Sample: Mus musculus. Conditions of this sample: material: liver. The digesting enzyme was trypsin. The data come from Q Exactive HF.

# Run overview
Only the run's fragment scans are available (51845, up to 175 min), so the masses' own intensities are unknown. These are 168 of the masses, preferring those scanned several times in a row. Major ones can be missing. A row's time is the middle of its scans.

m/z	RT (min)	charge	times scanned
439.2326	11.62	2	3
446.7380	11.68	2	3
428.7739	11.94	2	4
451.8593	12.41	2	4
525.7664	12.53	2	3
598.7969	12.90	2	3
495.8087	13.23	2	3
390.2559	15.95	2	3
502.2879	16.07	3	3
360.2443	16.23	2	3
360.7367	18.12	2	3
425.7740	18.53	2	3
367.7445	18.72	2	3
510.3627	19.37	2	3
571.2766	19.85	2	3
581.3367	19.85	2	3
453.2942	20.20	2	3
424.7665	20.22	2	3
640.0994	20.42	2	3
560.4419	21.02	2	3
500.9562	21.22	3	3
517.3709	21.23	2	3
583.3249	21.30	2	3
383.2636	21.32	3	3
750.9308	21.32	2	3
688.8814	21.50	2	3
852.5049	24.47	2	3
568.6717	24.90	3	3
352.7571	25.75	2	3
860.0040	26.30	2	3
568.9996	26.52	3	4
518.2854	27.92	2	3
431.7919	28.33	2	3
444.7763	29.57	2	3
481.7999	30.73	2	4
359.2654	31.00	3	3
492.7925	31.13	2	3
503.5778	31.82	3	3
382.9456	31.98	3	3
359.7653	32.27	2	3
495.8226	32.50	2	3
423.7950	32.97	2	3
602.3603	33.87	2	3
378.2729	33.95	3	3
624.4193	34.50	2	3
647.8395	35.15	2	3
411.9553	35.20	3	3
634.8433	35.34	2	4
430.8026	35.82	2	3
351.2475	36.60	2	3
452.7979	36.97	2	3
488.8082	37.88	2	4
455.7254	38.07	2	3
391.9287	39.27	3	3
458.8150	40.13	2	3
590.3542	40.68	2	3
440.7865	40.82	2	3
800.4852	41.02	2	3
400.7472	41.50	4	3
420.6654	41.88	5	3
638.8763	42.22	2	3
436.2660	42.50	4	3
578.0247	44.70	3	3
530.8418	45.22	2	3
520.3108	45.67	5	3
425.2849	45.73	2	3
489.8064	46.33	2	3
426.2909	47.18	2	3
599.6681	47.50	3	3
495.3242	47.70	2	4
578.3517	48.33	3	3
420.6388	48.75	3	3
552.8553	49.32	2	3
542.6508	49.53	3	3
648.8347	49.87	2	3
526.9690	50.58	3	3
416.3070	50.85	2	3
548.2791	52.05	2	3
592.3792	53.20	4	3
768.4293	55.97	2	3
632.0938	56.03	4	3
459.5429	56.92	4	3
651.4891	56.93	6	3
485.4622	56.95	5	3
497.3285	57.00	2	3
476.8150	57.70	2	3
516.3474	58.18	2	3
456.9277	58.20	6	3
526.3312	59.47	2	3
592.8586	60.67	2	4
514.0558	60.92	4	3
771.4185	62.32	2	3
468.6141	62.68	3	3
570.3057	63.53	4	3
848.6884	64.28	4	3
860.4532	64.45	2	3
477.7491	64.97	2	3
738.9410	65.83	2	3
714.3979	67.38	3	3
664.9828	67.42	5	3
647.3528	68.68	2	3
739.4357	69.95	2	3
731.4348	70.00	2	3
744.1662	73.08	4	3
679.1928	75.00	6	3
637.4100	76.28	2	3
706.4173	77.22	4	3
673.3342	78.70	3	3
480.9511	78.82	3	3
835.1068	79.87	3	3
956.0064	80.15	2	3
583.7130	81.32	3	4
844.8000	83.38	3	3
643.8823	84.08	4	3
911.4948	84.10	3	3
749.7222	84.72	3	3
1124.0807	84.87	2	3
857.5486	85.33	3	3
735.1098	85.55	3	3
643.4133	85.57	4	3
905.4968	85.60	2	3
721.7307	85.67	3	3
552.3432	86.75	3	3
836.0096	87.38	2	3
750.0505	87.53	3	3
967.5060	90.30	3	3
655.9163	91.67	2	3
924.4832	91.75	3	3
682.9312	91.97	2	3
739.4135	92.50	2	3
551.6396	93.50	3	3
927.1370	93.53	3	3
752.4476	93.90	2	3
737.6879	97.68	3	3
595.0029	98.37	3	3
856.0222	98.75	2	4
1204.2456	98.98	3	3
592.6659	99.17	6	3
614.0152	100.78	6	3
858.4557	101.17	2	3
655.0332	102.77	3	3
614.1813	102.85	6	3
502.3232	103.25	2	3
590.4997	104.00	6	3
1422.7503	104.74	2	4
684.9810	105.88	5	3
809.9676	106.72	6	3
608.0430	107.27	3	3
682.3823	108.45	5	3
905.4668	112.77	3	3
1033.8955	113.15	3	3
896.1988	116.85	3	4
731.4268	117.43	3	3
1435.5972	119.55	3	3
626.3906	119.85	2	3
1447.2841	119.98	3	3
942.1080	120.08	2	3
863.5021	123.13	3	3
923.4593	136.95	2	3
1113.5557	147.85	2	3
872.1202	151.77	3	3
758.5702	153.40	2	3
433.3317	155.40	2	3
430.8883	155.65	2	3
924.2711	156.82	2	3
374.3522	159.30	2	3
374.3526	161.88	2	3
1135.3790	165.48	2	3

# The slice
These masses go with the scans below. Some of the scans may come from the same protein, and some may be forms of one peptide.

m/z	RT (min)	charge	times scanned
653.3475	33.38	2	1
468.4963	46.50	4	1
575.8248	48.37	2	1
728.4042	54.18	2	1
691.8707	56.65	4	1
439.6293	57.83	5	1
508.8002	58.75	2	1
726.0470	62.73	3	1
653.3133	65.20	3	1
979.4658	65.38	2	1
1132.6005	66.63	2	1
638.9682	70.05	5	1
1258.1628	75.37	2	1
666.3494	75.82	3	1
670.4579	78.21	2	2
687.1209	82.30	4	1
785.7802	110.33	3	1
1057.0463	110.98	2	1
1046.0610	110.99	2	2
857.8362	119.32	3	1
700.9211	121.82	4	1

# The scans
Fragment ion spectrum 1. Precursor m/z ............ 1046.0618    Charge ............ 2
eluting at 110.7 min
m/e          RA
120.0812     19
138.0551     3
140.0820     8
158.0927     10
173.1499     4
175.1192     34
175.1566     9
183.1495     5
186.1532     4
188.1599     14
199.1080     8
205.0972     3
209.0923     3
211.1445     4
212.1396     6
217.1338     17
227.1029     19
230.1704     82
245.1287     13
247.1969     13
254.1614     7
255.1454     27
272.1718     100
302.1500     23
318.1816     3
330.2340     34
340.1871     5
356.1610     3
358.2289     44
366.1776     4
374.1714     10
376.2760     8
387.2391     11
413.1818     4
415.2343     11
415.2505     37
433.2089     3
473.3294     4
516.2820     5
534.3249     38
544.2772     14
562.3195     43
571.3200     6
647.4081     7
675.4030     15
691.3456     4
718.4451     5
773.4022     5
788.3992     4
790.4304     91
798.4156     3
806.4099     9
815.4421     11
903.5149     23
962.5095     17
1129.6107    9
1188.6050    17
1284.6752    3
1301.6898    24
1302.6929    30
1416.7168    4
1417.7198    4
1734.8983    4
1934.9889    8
Best candidate: [+229.1629]-QGFIDLPEFPFGLEPR
Est. probability: 0.99
Other candidates: n/a
Protein: Betaine--homocysteine S-methyltransferase 1 (Bhmt, O35490)
Fragment ions: 120.0812 Imm-F | 158.0927 y1-NH3 | 175.1192 y1 | 183.1495 internal LP-CO | 199.1080 internal PE-CO | 205.0972 internal GF | 209.0923 internal PE-H2O | 211.1445 internal LP | 217.1338 internal FP-CO | 227.1029 internal PE | 230.1704 tag ion | 245.1287 internal FP | 254.1614 y2-H2O | 255.1454 y2-NH3 | 272.1718 y2 | 302.1500 internal PFG | 318.1816 internal GFI | 330.2340 a1 | 340.1871 internal LPE | 356.1610 internal PEF-H2O | 358.2289 b1 | 374.1714 internal PEF | 415.2343 internal PFGL | 415.2505 b2 | 433.2089 internal GFID | 534.3249 a3 | 544.2772 internal PFGLE | 562.3195 b3 | 571.3200 y5 | 647.4081 a4 | 675.4030 b4 | 773.4022 b5-NH3 | 790.4304 b5 | 798.4156 y7-NH3 | 815.4421 y7 | 903.5149 b6 | 962.5095 y8 | 1129.6107 b8 | 1188.6050 y10 | 1301.6898 y11 | 1302.6929 y11 isotope | 1416.7168 y12 | 1417.7198 y12 isotope

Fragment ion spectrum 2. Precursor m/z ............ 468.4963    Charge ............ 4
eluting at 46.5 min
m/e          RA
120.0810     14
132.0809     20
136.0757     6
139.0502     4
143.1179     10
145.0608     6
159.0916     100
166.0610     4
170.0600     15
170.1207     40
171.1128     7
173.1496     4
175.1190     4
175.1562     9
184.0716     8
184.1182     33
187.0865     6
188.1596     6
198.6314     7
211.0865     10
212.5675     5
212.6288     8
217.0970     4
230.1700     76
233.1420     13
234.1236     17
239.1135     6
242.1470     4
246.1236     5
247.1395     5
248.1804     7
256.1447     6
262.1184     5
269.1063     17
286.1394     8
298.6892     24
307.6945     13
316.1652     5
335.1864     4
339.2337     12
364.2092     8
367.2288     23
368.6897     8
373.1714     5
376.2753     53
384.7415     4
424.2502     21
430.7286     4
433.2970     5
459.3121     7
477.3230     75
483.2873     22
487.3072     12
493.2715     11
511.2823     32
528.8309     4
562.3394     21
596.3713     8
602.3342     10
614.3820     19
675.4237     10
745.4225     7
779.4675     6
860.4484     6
Best candidate: [+229.1629]-HGSWGSGLDMHTK[+229.1629]
Est. probability: 0.99
Other candidates: n/a
Protein: Betaine--homocysteine S-methyltransferase 1 (Bhmt, O35490)
Fragment ions: 143.1179 internal GL-CO | 145.0608 internal GS | 159.0916 Imm-W | 171.1128 internal GL | 184.1182 b1(2+) | 212.6288 b2(2+) | 230.1700 tag ion | 239.1135 internal HT | 247.1395 b3-H2O(2+) | 256.1447 b3(2+) | 269.1063 internal MH | 286.1394 internal GLD | 298.6892 y3-H2O(2+) | 307.6945 y3(2+) | 339.2337 a1 | 364.2092 y4-H2O(2+) | 367.2288 b1 | 368.6897 b5-H2O(2+) | 373.1714 internal SGLD | 376.2753 y1 | 424.2502 b2 | 430.7286 y5(2+) | 459.3121 y2-H2O | 477.3230 y2 | 483.2873 a3 | 493.2715 b3-H2O | 511.2823 b3 | 596.3713 y3-H2O | 614.3820 y3 | 745.4225 y4 | 860.4484 y5

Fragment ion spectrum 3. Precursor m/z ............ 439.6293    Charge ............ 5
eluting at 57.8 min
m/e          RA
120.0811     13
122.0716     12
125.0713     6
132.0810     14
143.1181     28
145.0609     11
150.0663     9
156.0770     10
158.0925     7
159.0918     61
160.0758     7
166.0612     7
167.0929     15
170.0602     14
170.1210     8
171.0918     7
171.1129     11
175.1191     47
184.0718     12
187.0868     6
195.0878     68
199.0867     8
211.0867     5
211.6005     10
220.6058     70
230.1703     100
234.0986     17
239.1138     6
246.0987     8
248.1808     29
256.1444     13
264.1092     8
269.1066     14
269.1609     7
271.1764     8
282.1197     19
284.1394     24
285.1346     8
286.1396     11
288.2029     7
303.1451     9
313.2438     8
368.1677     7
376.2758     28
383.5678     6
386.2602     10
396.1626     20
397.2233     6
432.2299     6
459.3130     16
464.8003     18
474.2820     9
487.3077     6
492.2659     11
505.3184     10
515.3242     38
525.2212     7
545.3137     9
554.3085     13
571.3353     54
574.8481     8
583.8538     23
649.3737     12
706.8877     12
Best candidate: HGSWGSGLDMHTK[+229.1629]PWIR
Est. probability: 0.99
Other candidates: n/a
Protein: Betaine--homocysteine S-methyltransferase 1 (Bhmt, O35490)
Fragment ions: 158.0925 y1-NH3 | 159.0918 Imm-W | 167.0929 a2 | 175.1191 y1 | 195.0878 b2 | 230.1703 tag ion | 264.1092 b3-H2O | 271.1764 y2-NH3 | 282.1197 b3 | 286.1396 internal GLD | 288.2029 y2 | 397.2233 internal PWI | 464.8003 y5(2+) | 474.2820 y3 | 515.3242 y6(2+) | 525.2212 b5 | 554.3085 y4-NH3 | 571.3353 y4 | 574.8481 y7-H2O(2+) | 583.8538 y7(2+) | 649.3737 y8(2+) | 706.8877 y9(2+)

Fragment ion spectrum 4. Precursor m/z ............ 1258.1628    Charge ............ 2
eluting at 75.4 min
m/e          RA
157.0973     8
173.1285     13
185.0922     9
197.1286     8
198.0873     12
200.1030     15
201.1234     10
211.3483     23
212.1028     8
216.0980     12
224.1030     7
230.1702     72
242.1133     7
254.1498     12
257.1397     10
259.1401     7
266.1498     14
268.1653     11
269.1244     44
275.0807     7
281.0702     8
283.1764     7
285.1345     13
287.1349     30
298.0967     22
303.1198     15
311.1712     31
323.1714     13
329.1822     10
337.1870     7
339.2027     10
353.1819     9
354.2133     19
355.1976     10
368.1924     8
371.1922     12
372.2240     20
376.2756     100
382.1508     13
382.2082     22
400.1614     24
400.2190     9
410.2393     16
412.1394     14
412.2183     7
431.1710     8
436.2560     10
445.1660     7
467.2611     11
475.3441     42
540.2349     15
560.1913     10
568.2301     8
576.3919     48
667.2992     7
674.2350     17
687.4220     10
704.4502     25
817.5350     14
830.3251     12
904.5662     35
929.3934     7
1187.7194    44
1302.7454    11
Best candidate: AGASIVGVNC[+57.0215]HFDPSVSLQTVK[+229.1629]
Est. probability: 0.99
Other candidates: n/a
Protein: Betaine--homocysteine S-methyltransferase 1 (Bhmt, O35490)
Fragment ions: 157.0973 internal VG | 173.1285 internal SI-CO | 185.0922 internal PS | 198.0873 internal GAS-H2O | 200.1030 b3 | 201.1234 internal SI | 216.0980 internal GAS | 230.1702 tag ion | 257.1397 internal HF-CO | 259.1401 a4 | 269.1244 b4-H2O | 275.0807 internal NC[+57.0215] | 285.1345 internal HF | 287.1349 b4 | 298.0967 internal C[+57.0215]H | 311.1712 internal SLQ-H2O | 329.1822 internal SLQ | 371.1922 internal PSVS | 372.2240 a5 | 376.2756 y1 | 382.2082 b5-H2O | 400.1614 internal HFD | 400.2190 b5 | 412.1394 internal NC[+57.0215]H | 431.1710 internal GVNC[+57.0215] | 445.1660 internal C[+57.0215]HF | 475.3441 y2 | 560.1913 internal C[+57.0215]HFD | 576.3919 y3 | 687.4220 y4-NH3 | 704.4502 y4 | 817.5350 y5 | 904.5662 y6 | 1187.7194 y9 | 1302.7454 y10

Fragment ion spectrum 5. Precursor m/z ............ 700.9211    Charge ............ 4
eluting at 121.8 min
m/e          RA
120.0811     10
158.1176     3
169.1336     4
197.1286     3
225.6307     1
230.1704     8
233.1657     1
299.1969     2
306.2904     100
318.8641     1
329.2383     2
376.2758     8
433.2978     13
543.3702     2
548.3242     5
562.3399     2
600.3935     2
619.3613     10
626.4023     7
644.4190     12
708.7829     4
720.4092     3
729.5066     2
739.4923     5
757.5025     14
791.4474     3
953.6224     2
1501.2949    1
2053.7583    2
Best candidate: [+229.1629]-VTLTLPVLNAAQSIIFVATGEGK[+229.1629]
Est. probability: 0.99
Other candidates: n/a
Protein: 6-phosphogluconolactonase (Pgls, Q9CQ60)
Fragment ions: 120.0811 Imm-F | 230.1704 tag ion | 329.2383 b1 | 376.2758 y1 | 433.2978 y2 | 543.3702 b3 | 562.3399 y3 | 619.3613 y4 | 626.4023 b4-H2O | 644.4190 b4 | 720.4092 y5 | 729.5066 a5 | 739.4923 b5-H2O | 757.5025 b5 | 791.4474 y6 | 953.6224 b7

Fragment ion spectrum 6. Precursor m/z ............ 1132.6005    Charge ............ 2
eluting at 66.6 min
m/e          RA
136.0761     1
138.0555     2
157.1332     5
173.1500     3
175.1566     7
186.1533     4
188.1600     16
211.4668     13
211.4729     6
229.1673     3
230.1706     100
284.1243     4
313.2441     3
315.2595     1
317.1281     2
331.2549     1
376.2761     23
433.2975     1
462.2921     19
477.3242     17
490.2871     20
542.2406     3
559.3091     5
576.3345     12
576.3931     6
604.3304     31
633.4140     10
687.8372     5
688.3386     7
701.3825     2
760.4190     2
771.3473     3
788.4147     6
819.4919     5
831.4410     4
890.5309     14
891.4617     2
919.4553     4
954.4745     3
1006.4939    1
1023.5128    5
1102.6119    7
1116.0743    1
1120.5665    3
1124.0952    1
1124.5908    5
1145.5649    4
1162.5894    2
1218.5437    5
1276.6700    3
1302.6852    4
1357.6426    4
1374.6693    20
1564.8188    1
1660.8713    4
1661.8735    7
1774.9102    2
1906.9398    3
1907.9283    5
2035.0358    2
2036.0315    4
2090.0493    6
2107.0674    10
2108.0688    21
Best candidate: [+229.1629]-PYNPSMSRPDAWGVTK[+229.1629]
Est. probability: 0.99
Other candidates: n/a
Protein: Betaine--homocysteine S-methyltransferase 1 (Bhmt, O35490)
Fragment ions: 136.0761 Imm-Y | 230.1706 tag ion | 284.1243 internal PDA | 376.2761 y1 | 462.2921 a2 | 477.3242 y2 | 490.2871 b2 | 576.3345 a3 | 576.3931 y3 | 604.3304 b3 | 633.4140 y4 | 687.8372 b10(2+) | 688.3386 b10(2+) isotope | 701.3825 b4 | 760.4190 a5 | 788.4147 b5 | 819.4919 y5 | 890.5309 y6 | 891.4617 a6 | 919.4553 b6 | 1006.4939 b7 | 1102.6119 y8 | 1124.0952 parent-NH3(2+) | 1145.5649 b8-NH3 | 1162.5894 b8 | 1357.6426 b10-NH3 | 1374.6693 b10 | 1660.8713 y13 | 1661.8735 y13 isotope | 1774.9102 y14

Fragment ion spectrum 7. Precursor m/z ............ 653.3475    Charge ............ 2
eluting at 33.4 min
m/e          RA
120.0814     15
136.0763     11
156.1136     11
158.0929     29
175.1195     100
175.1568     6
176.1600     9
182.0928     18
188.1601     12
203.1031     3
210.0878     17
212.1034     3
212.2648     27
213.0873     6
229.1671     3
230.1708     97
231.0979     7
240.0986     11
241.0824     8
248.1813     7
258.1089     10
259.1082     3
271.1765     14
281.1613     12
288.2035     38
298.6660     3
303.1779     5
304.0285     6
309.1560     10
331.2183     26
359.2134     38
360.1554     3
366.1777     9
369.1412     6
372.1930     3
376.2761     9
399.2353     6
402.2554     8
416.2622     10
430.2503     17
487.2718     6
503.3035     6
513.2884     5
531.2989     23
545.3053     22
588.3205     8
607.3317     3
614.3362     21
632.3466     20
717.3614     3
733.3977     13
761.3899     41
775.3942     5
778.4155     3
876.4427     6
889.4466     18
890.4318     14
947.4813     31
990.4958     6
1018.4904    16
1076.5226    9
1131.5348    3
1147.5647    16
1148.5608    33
Best candidate: [+229.1629]-EATTEQ[+0.9840]QLR
Est. probability: 0.98
Other candidates: n/a
Protein: Betaine--homocysteine S-methyltransferase 1 (Bhmt, O35490)
Fragment ions: 158.0929 y1-NH3 | 175.1195 y1 | 203.1031 internal TT | 213.0873 internal TE-H2O | 230.1708 tag ion | 231.0979 internal TE | 258.1089 internal Q[+0.9840]Q | 271.1765 y2-NH3 | 288.2035 y2 | 331.2183 a1 | 359.2134 b1 | 399.2353 y3-NH3 | 402.2554 a2 | 416.2622 y3 | 430.2503 b2 | 503.3035 a3 | 513.2884 b3-H2O | 531.2989 b3 | 545.3053 y4 | 614.3362 b4-H2O | 632.3466 b4 | 733.3977 a5 | 761.3899 b5 | 775.3942 y6 | 876.4427 y7 | 890.4318 b6 | 947.4813 y8 | 990.4958 a7 | 1018.4904 b7

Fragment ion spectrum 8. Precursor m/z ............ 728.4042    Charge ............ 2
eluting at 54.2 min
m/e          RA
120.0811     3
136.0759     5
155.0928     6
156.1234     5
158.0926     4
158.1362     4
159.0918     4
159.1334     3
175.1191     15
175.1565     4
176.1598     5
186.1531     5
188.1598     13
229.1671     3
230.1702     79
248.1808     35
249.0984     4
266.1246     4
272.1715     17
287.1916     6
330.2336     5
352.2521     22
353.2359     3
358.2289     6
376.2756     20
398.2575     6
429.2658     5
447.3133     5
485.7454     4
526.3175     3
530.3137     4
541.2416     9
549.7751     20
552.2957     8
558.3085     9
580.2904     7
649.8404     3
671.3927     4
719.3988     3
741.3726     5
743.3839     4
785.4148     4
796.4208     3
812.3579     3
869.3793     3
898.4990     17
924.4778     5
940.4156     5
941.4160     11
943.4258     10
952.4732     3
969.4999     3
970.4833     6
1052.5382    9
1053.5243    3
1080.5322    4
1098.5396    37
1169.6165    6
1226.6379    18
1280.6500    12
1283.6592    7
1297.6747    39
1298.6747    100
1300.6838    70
Best candidate: unknown

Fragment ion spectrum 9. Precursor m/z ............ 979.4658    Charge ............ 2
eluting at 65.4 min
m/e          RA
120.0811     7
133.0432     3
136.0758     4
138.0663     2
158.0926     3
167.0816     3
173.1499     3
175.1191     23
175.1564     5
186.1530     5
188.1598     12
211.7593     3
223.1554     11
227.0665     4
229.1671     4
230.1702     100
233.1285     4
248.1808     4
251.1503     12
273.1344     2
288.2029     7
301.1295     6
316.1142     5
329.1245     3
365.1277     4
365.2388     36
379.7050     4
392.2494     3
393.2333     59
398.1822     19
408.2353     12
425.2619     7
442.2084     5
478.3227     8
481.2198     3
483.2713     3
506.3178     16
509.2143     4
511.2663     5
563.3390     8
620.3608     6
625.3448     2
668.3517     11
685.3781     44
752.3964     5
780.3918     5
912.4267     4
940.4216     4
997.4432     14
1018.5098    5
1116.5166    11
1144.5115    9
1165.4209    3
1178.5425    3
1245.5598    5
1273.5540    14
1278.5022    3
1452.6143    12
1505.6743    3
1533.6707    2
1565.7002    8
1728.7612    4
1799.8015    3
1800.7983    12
Best candidate: [+229.1629]-YIGGC[+57.0215]C[+57.0215]GFEPYHIR
Est. probability: 0.99
Other candidates: n/a
Protein: Betaine--homocysteine S-methyltransferase 1 (Bhmt, O35490) (or a close relative)
Fragment ions: 120.0811 Imm-F | 133.0432 Imm-C(cam) | 136.0758 Imm-Y | 158.0926 y1-NH3 | 175.1191 y1 | 223.1554 internal HI-CO | 230.1702 tag ion | 251.1503 internal HI | 273.1344 internal YH-CO | 288.2029 y2 | 301.1295 internal YH | 365.1277 internal C[+57.0215]GF | 365.2388 a1 | 393.2333 b1 | 398.1822 internal PYH | 408.2353 y3-NH3 | 425.2619 y3 | 478.3227 a2 | 506.3178 b2 | 511.2663 internal PYHI | 563.3390 b3 | 620.3608 b4 | 668.3517 y5-NH3 | 685.3781 y5 | 752.3964 a5 | 780.3918 b5 | 912.4267 a6 | 940.4216 b6 | 997.4432 b7 | 1018.5098 y8 | 1116.5166 a8 | 1144.5115 b8 | 1178.5425 y9 | 1245.5598 a9 | 1273.5540 b9 | 1452.6143 y12 | 1505.6743 a11 | 1533.6707 b11 | 1565.7002 y13

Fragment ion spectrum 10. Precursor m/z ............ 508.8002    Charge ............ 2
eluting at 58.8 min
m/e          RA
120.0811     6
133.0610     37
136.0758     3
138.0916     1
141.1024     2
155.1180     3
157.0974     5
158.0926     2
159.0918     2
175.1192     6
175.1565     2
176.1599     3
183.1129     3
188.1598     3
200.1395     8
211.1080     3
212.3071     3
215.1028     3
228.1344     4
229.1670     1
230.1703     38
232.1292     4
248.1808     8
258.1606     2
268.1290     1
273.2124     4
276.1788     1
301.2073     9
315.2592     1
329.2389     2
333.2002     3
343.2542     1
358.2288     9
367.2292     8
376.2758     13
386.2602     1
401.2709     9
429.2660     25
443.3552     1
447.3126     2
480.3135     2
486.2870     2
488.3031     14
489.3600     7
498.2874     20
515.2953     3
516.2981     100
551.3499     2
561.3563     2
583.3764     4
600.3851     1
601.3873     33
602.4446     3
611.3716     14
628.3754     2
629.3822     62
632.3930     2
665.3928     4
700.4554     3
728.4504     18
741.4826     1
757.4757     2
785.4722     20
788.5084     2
Best candidate: [+229.1629]-AGASIVGVN
Est. probability: 0.99
Other candidates: n/a
Protein: Betaine--homocysteine S-methyltransferase 1 (Bhmt, O35490)
Fragment ions: 133.0610 y1 | 157.0974 internal VG | 215.1028 y2-NH3 | 230.1703 tag ion | 232.1292 y2 | 273.2124 a1 | 301.2073 b1 | 358.2288 b2 | 401.2709 a3 | 429.2660 b3 | 488.3031 a4 | 498.2874 b4-H2O | 516.2981 b4 | 601.3873 a5 | 611.3716 b5-H2O | 629.3822 b5 | 700.4554 a6 | 728.4504 b6 | 757.4757 a7 | 785.4722 b7

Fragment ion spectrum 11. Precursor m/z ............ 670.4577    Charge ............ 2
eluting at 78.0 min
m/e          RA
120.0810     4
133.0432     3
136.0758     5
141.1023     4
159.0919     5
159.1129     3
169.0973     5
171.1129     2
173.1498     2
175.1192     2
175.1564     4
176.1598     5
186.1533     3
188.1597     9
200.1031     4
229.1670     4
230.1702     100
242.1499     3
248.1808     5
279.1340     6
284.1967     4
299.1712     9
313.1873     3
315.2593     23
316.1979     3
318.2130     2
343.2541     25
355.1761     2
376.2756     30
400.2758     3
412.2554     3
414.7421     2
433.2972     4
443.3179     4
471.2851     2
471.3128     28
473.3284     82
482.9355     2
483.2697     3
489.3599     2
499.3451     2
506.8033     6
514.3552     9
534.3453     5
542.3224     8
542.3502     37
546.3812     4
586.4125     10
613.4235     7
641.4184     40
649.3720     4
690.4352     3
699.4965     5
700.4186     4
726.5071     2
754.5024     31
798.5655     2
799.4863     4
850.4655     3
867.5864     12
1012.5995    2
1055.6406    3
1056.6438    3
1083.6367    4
Best candidate: [+229.1629]-IQAVLLPK[+229.1629]
Est. probability: 0.99
Other candidates: n/a
Protein: Histone H2AX (H2ax, P27661) (or a close relative)
Fragment ions: 171.1129 internal AV | 200.1031 internal QA | 230.1702 tag ion | 284.1967 internal AVL | 299.1712 internal QAV | 315.2593 a1 | 343.2541 b1 | 376.2756 y1 | 412.2554 internal QAVL | 443.3179 a2 | 471.3128 b2 | 473.3284 y2 | 514.3552 a3 | 542.3502 b3 | 586.4125 y3 | 613.4235 a4 | 641.4184 b4 | 699.4965 y4 | 726.5071 a5 | 754.5024 b5 | 798.5655 y5 | 867.5864 b6

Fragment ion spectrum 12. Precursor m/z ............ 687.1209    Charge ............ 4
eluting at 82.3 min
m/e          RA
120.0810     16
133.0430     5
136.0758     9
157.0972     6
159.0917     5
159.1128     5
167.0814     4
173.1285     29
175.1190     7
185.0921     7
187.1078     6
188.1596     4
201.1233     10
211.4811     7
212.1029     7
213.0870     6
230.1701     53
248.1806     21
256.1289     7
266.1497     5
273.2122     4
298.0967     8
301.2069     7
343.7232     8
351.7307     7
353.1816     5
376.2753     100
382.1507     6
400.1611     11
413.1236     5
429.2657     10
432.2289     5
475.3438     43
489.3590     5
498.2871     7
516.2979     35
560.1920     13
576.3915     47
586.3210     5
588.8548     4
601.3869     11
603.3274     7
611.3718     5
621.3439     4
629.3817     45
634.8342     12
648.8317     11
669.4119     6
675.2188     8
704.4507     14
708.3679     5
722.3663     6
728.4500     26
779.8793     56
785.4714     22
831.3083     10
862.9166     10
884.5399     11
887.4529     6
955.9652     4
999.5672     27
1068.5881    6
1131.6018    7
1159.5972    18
Relative to scan 4, the neutral mass is about 230.14 Da heavier. Shared peaks include that scan's y1, y2, y3 and y4.
Best candidate: [+229.1629]-AGASIVGVN[+0.9840]C[+57.0215]HFDPSVSLQTVK[+229.1629]
Est. probability: 0.99
Other candidates: n/a
Protein: Betaine--homocysteine S-methyltransferase 1 (Bhmt, O35490)
Fragment ions: 120.0810 Imm-F | 133.0430 Imm-C(cam) | 157.0972 internal VG | 159.1128 internal SV-CO | 167.0814 internal PS-H2O | 173.1285 internal SI-CO | 185.0921 internal PS | 187.1078 internal SV | 201.1233 internal SI | 213.0870 internal DP | 230.1701 tag ion | 273.2122 a1 | 298.0967 internal C[+57.0215]H | 301.2069 b1 | 343.7232 y4-H2O(2+) | 376.2753 y1 | 400.1611 internal HFD | 413.1236 internal N[+0.9840]C[+57.0215]H | 429.2657 b3 | 475.3438 y2 | 498.2871 b4-H2O | 516.2979 b4 | 560.1920 internal N[+0.9840]C[+57.0215]HF | 576.3915 y3 | 601.3869 a5 | 611.3718 b5-H2O | 629.3817 b5 | 648.8317 b11(2+) | 704.4507 y4 | 722.3663 b12(2+) | 728.4500 b6 | 779.8793 b13(2+) | 785.4714 b7 | 862.9166 b15-H2O(2+) | 884.5399 b8 | 955.9652 b17-H2O(2+) | 999.5672 b9 | 1131.6018 a10 | 1159.5972 b10

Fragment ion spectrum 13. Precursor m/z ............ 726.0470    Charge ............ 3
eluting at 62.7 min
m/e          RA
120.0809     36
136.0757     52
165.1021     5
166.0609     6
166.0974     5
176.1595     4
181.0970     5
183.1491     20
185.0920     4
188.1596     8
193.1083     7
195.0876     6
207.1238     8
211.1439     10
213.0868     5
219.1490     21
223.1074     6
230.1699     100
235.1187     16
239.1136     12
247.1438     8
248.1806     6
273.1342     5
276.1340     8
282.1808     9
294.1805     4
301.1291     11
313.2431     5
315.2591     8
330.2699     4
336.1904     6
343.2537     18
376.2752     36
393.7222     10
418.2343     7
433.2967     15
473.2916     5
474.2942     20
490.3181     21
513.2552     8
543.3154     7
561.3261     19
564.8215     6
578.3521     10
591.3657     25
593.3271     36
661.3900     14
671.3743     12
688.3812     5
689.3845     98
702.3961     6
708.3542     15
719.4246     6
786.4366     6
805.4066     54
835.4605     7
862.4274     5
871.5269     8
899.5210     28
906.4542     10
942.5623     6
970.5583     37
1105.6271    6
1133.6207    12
Best candidate: [+229.1629]-LMSQPLAYHTPDC[+57.0215]GK[+229.1629]
Est. probability: 0.99
Other candidates: n/a
Protein: Betaine--homocysteine S-methyltransferase 1 (Bhmt, O35490)
Fragment ions: 136.0757 Imm-Y | 183.1491 internal PL-CO | 185.0920 internal PD-CO | 211.1439 internal PL | 213.0868 internal PD | 230.1699 tag ion | 239.1136 internal HT | 273.1342 internal YH-CO | 282.1808 internal PLA | 301.1291 internal YH | 315.2591 a1 | 343.2537 b1 | 376.2752 y1 | 433.2967 y2 | 474.2942 b2 | 513.2552 y7-H2O(2+) | 543.3154 b3-H2O | 561.3261 b3 | 593.3271 y3 | 661.3900 a4 | 671.3743 b4-H2O | 689.3845 b4 | 708.3542 y4 | 786.4366 b5 | 805.4066 y5 | 871.5269 a6 | 899.5210 b6 | 906.4542 y6 | 942.5623 a7 | 970.5583 b7 | 1105.6271 a8 | 1133.6207 b8

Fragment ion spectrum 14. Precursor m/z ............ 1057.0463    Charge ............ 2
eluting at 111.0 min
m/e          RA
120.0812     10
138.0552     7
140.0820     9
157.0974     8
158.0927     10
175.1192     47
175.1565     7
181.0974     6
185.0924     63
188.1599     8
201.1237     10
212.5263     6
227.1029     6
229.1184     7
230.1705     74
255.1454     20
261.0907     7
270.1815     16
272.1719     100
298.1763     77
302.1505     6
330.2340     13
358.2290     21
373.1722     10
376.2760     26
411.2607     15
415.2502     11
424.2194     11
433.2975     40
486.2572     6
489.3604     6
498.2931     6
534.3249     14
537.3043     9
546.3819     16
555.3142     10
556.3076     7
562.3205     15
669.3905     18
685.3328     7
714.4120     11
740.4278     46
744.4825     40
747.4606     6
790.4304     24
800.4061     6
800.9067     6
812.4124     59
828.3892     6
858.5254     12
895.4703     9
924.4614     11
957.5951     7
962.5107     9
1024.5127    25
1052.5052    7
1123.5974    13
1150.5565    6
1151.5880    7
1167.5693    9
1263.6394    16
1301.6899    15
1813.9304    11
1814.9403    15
Best candidate: [+229.1629]-QGFIDLPEFPFGLEPR and a sodium ion in place of a proton (+21.982 Da), position not fixed by the fragments
Est. probability: 0.40
Other candidates: n/a
Protein: Betaine--homocysteine S-methyltransferase 1 (Bhmt, O35490), if the peptide is right
Fragment ions: 120.0812 Imm-F | 158.0927 y1-NH3 | 175.1192 y1 | 230.1705 tag ion | 255.1454 y2-NH3 | 272.1719 y2 | 302.1505 internal PFG | 330.2340 a1 | 358.2290 b1 | 415.2502 b2 | 534.3249 a3 | 562.3205 b3 | 812.4124 b5 | 962.5107 y8 | 1123.5974 a8 | 1151.5880 b8 | 1301.6899 y11

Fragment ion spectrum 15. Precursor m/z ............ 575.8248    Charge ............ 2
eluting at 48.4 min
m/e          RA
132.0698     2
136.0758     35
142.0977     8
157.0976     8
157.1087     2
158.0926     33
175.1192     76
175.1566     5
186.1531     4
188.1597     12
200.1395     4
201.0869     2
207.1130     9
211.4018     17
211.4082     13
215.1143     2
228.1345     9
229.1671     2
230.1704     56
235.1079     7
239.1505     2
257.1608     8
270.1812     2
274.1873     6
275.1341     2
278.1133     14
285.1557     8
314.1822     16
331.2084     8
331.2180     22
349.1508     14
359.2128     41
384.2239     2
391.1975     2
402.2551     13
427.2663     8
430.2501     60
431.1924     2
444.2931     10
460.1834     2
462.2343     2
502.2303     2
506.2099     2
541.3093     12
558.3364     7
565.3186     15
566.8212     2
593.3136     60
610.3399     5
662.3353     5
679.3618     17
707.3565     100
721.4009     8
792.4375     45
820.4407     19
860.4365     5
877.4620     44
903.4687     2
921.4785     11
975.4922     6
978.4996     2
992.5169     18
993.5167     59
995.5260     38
Best candidate: [+229.1629]-EAYNLGVR
Est. probability: 0.99
Other candidates: n/a
Protein: Betaine--homocysteine S-methyltransferase 1 (Bhmt, O35490)
Fragment ions: 136.0758 Imm-Y | 157.0976 internal GV | 157.1087 y1-H2O | 158.0926 y1-NH3 | 175.1192 y1 | 200.1395 internal NL-CO | 207.1130 internal AY-CO | 228.1345 internal NL | 230.1704 tag ion | 235.1079 internal AY | 257.1608 y2-NH3 | 270.1812 internal LGV | 274.1873 y2 | 278.1133 internal YN | 285.1557 internal NLG | 314.1822 y3-NH3 | 331.2084 y3 | 331.2180 a1 | 349.1508 internal AYN | 359.2128 b1 | 384.2239 internal NLGV | 391.1975 internal YNL | 402.2551 a2 | 427.2663 y4-NH3 | 430.2501 b2 | 444.2931 y4 | 462.2343 internal AYNL | 541.3093 y5-NH3 | 558.3364 y5 | 565.3186 a3 | 566.8212 parent-H2O(2+) | 593.3136 b3 | 679.3618 a4 | 707.3565 b4 | 721.4009 y6 | 792.4375 y7 | 820.4407 b5 | 860.4365 b6-NH3 | 877.4620 b6

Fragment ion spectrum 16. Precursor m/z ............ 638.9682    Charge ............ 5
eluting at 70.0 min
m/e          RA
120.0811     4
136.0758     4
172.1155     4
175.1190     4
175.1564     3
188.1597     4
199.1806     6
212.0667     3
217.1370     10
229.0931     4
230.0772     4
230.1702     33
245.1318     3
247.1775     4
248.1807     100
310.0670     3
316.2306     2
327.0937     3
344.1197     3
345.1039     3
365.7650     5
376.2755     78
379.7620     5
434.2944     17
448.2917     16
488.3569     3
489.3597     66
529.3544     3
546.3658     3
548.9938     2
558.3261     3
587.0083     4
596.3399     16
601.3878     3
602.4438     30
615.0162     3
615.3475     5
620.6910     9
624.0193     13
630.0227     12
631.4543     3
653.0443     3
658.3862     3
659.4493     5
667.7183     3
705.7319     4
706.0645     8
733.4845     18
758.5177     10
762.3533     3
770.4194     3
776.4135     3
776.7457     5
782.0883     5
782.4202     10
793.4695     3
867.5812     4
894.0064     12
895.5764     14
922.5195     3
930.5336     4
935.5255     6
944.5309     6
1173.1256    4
Best candidate: unassigned

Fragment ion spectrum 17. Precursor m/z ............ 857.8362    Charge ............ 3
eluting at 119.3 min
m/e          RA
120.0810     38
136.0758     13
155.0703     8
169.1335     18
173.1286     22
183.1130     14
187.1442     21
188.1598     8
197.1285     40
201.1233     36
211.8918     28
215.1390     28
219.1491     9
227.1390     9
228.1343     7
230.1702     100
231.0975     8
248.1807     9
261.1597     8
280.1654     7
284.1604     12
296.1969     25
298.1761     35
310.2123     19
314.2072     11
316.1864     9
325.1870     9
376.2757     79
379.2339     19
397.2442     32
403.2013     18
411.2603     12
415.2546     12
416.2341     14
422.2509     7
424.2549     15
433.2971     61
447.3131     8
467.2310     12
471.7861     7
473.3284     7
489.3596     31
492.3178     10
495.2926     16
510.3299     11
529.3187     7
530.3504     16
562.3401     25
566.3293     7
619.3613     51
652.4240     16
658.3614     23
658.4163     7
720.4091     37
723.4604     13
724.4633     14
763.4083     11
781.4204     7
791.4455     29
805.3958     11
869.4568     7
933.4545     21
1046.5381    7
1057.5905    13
Against scan 5, the neutral mass is about 229.17 Da lighter. Shared peaks include scan 5's y1, y2, y3, y4, y5 and y6. Shifted by that mass: scan 5's b3 to 314.2072, b4 to 415.2546, b7 to 724.4633.
Best candidate: VTLTLPVLNAAQSIIFVATGEGK[+229.1629]
Est. probability: 0.90
Other candidates: n/a
Protein: 6-phosphogluconolactonase (Pgls, Q9CQ60)
Fragment ions: 120.0810 Imm-F | 173.1286 a2 | 183.1130 b2-H2O | 201.1233 b2 | 230.1702 tag ion | 296.1969 b3-H2O | 298.1761 internal TLT-H2O | 310.2123 internal LPV | 314.2072 b3 | 316.1864 internal TLT | 376.2757 y1 | 397.2442 b4-H2O | 411.2603 internal TLPV | 415.2546 b4 | 424.2549 internal PVLN | 433.2971 y2 | 495.2926 internal PVLNA | 510.3299 b5-H2O | 562.3401 y3 | 566.3293 internal PVLNAA | 619.3613 y4 | 720.4091 y5 | 724.4633 b7 | 791.4455 y6

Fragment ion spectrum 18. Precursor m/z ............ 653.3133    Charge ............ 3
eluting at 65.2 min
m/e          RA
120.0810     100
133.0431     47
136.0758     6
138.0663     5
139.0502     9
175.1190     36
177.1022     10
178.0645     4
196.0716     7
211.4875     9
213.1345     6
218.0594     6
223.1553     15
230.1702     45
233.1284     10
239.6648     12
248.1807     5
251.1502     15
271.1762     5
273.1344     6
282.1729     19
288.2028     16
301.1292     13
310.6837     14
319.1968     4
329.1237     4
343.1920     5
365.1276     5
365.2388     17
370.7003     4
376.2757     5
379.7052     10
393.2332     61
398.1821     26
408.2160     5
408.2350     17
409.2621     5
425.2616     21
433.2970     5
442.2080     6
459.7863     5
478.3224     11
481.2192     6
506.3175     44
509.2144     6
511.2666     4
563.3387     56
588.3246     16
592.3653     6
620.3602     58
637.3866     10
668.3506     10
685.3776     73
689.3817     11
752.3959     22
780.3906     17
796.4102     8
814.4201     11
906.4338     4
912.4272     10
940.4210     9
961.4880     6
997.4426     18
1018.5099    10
The same neutral mass as scan 9, in a different charge state and at about the same time. Recurring here: scan 9's b5, b6, b7, y1, y2, y3, y5 and y8.
Best candidate: [+229.1629]-YIGGC[+57.0215]C[+57.0215]GFEPYHIR
Est. probability: 0.99
Other candidates: n/a
Protein: Betaine--homocysteine S-methyltransferase 1 (Bhmt, O35490) (or a close relative)
Fragment ions: 120.0810 Imm-F | 133.0431 Imm-C(cam) | 136.0758 Imm-Y | 175.1190 y1 | 213.1345 y3(2+) | 218.0594 internal GC[+57.0215] | 223.1553 internal HI-CO | 230.1702 tag ion | 251.1502 internal HI | 271.1762 y2-NH3 | 273.1344 internal YH-CO | 288.2028 y2 | 301.1292 internal YH | 343.1920 y5(2+) | 365.1276 internal C[+57.0215]GF | 365.2388 a1 | 393.2332 b1 | 398.1821 internal PYH | 408.2350 y3-NH3 | 425.2616 y3 | 478.3224 a2 | 506.3175 b2 | 511.2666 internal PYHI | 563.3387 b3 | 588.3246 y4 | 592.3653 a4 | 620.3602 b4 | 668.3506 y5-NH3 | 685.3776 y5 | 752.3959 a5 | 780.3906 b5 | 796.4102 y6-H2O | 814.4201 y6 | 912.4272 a6 | 940.4210 b6 | 961.4880 y7 | 997.4426 b7 | 1018.5099 y8

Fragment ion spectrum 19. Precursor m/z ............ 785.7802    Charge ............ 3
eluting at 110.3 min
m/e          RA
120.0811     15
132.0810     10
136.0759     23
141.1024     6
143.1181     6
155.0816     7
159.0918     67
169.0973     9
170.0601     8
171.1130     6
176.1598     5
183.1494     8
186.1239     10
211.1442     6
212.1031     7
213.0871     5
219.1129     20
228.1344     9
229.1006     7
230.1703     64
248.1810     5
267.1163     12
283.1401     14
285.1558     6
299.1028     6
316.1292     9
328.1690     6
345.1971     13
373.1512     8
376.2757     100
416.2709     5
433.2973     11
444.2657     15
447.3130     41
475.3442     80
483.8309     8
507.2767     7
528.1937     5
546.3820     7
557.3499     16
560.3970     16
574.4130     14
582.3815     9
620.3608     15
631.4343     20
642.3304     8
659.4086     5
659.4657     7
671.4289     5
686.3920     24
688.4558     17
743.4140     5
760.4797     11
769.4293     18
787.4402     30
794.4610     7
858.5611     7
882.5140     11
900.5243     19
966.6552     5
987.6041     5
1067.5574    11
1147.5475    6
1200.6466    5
Best candidate: [+229.1629]-DVLETLWGGPANLEAIAK[+229.1629]
Est. probability: 0.99
Other candidates: n/a
Protein: Ethylmalonyl-CoA decarboxylase (Echdc1, Q9D9V3)
Fragment ions: 141.1024 internal PA-CO | 155.0816 internal GP | 159.0918 Imm-W | 169.0973 internal PA | 212.1031 internal GGP | 228.1344 internal NL | 230.1703 tag ion | 283.1401 internal PAN | 345.1971 b1 | 376.2757 y1 | 416.2709 a2 | 444.2657 b2 | 447.3130 y2 | 557.3499 b3 | 560.3970 y3 | 631.4343 y4 | 686.3920 b4 | 760.4797 y5 | 769.4293 b5-H2O | 787.4402 b5 | 882.5140 b6-H2O | 900.5243 b6 | 987.6041 y7 | 1200.6466 b9

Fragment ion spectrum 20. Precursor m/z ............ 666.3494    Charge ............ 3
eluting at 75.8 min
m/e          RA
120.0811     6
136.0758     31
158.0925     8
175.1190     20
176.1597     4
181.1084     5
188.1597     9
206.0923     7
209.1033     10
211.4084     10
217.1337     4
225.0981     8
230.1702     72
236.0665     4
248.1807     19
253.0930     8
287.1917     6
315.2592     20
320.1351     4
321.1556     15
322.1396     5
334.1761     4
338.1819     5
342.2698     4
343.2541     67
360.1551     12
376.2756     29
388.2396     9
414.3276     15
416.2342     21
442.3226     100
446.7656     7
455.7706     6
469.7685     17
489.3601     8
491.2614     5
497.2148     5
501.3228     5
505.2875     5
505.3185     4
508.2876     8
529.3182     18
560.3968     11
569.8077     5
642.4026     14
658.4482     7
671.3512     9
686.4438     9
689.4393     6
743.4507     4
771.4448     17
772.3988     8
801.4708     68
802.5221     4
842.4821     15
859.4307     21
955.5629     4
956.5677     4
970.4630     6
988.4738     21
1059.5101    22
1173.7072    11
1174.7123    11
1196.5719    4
Best candidate: [+229.1629]-LVPFDHAESTYGLYR
Est. probability: 0.99
Other candidates: n/a
Protein: 6-phosphogluconolactonase (Pgls, Q9CQ60)
Fragment ions: 120.0811 Imm-F | 136.0758 Imm-Y | 158.0925 y1-NH3 | 175.1190 y1 | 181.1084 internal HA-CO | 209.1033 internal HA | 225.0981 internal DH-CO | 230.1702 tag ion | 253.0930 internal DH | 315.2592 a1 | 321.1556 y2-NH3 | 322.1396 internal TYG | 334.1761 internal YGL | 338.1819 y2 | 343.2541 b1 | 360.1551 internal PFD | 414.3276 a2 | 442.3226 b2 | 469.7685 b6(2+) | 491.2614 y4-NH3 | 497.2148 internal PFDH | 505.2875 b7(2+) | 508.2876 y4 | 569.8077 b8(2+) | 658.4482 a4 | 671.3512 y5 | 686.4438 b4 | 772.3988 y6 | 801.4708 b5 | 859.4307 y7 | 970.4630 y8-H2O | 988.4738 y8 | 1059.5101 y9 | 1196.5719 y10
Likely co-fragmented peptide: [+229.1629]-GELLEAIK[+229.1629] (2+, m/z 665.92): 376.2756 y1 | 416.2342 b2 | 489.3601 y2 | 529.3182 b3 | 560.3968 y3 | 642.4026 b4 | 689.4393 y4 | 771.4448 b5 | 802.5221 y5 | 842.4821 b6 | 955.5629 b7

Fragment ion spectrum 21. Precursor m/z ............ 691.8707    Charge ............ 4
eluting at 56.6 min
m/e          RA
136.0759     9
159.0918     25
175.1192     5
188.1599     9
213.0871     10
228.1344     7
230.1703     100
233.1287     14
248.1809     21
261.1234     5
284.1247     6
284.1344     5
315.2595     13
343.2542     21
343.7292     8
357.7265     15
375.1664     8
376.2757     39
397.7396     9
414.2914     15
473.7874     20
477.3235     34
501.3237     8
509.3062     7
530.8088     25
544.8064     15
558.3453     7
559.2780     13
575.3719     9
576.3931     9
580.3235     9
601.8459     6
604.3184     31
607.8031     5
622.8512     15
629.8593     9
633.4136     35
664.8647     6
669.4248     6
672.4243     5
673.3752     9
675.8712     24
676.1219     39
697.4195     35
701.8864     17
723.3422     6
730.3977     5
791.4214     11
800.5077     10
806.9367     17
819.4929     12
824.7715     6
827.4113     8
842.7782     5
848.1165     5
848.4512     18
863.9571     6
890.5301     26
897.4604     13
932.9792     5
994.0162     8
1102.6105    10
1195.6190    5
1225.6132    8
Relative to scan 6, the neutral mass is about 500.27 Da heavier. Shared peaks include that scan's y1, y2, y3, y4, y5, y6 and y8.
Best candidate: [+229.1629]-IASGRPYNPSM[+15.9949]SRPDAWGVTK[+229.1629]
Est. probability: 0.99
Other candidates: n/a
Protein: Betaine--homocysteine S-methyltransferase 1 (Bhmt, O35490)
Fragment ions: 136.0759 Imm-Y | 159.0918 Imm-W | 230.1703 tag ion | 284.1247 internal PDA | 315.2595 a1 | 343.2542 b1 | 357.7265 b5(2+) | 375.1664 internal PYN | 376.2757 y1 | 397.7396 b6-NH3(2+) | 414.2914 b2 | 477.3235 y2 | 501.3237 b3 | 544.8064 b8(2+) | 558.3453 b4 | 576.3931 y3 | 629.8593 y9(2+) | 633.4136 y4 | 664.8647 y10-NH3(2+) | 673.3752 y10(2+) | 675.8712 parent-CH4SO(4+) | 676.1219 parent-CH4SO(4+) isotope | 697.4195 b5-NH3 | 819.4929 y5 | 890.5301 y6 | 1102.6105 y8

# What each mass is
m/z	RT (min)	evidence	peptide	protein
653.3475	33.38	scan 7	[+229.1629]-EATTEQ[+0.9840]QLR	Bhmt
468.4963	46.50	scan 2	[+229.1629]-HGSWGSGLDMHTK[+229.1629]	Bhmt
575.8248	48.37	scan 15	[+229.1629]-EAYNLGVR	Bhmt
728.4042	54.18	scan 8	unassigned	-
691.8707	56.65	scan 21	[+229.1629]-IASGRPYNPSM[+15.9949]SRPDAWGVTK[+229.1629]	Bhmt
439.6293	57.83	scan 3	HGSWGSGLDMHTK[+229.1629]PWIR	Bhmt
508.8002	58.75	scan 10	[+229.1629]-AGASIVGVN	Bhmt
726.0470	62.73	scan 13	[+229.1629]-LMSQPLAYHTPDC[+57.0215]GK[+229.1629]	Bhmt
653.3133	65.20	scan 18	[+229.1629]-YIGGC[+57.0215]C[+57.0215]GFEPYHIR	Bhmt (or a close relative)
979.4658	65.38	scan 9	[+229.1629]-YIGGC[+57.0215]C[+57.0215]GFEPYHIR	Bhmt (or a close relative)
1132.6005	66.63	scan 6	[+229.1629]-PYNPSMSRPDAWGVTK[+229.1629]	Bhmt
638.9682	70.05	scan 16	unassigned	-
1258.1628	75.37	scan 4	AGASIVGVNC[+57.0215]HFDPSVSLQTVK[+229.1629]	Bhmt
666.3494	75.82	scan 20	[+229.1629]-LVPFDHAESTYGLYR	Pgls
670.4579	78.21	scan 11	[+229.1629]-IQAVLLPK[+229.1629]	H2ax (or a close relative)
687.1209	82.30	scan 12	[+229.1629]-AGASIVGVN[+0.9840]C[+57.0215]HFDPSVSLQTVK[+229.1629]	Bhmt
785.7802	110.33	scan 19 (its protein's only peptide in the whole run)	[+229.1629]-DVLETLWGGPANLEAIAK[+229.1629]	Echdc1 (rests on one peptide)
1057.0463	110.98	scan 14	[+229.1629]-QGFIDLPEFPFGLEPR + a sodium ion in place of a proton (+21.982 Da) (site open) (only a guess)	Bhmt, if the peptide is right
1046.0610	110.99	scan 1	[+229.1629]-QGFIDLPEFPFGLEPR	Bhmt
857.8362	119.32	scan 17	VTLTLPVLNAAQSIIFVATGEGK[+229.1629]	Pgls
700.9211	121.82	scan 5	[+229.1629]-VTLTLPVLNAAQSIIFVATGEGK[+229.1629]	Pgls

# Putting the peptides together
- Scans 1, 2, 3, 4, 6, 7, 9, 10, 12, 13, 15, 18 and 21: 11 peptides of Betaine--homocysteine S-methyltransferase 1 (Bhmt, O35490). These scans cover residues 208-229, 244-274, 287-308, 328-344, 357-377 and 387-395 of its 407 residues. 1 of the peptides could also come from a close relative. Scan 14 may belong here too.
- Scans 5, 17 and 20: 2 peptides of 6-phosphogluconolactonase (Pgls, Q9CQ60). These scans cover residues 82-96 and 186-208 of its 257 residues.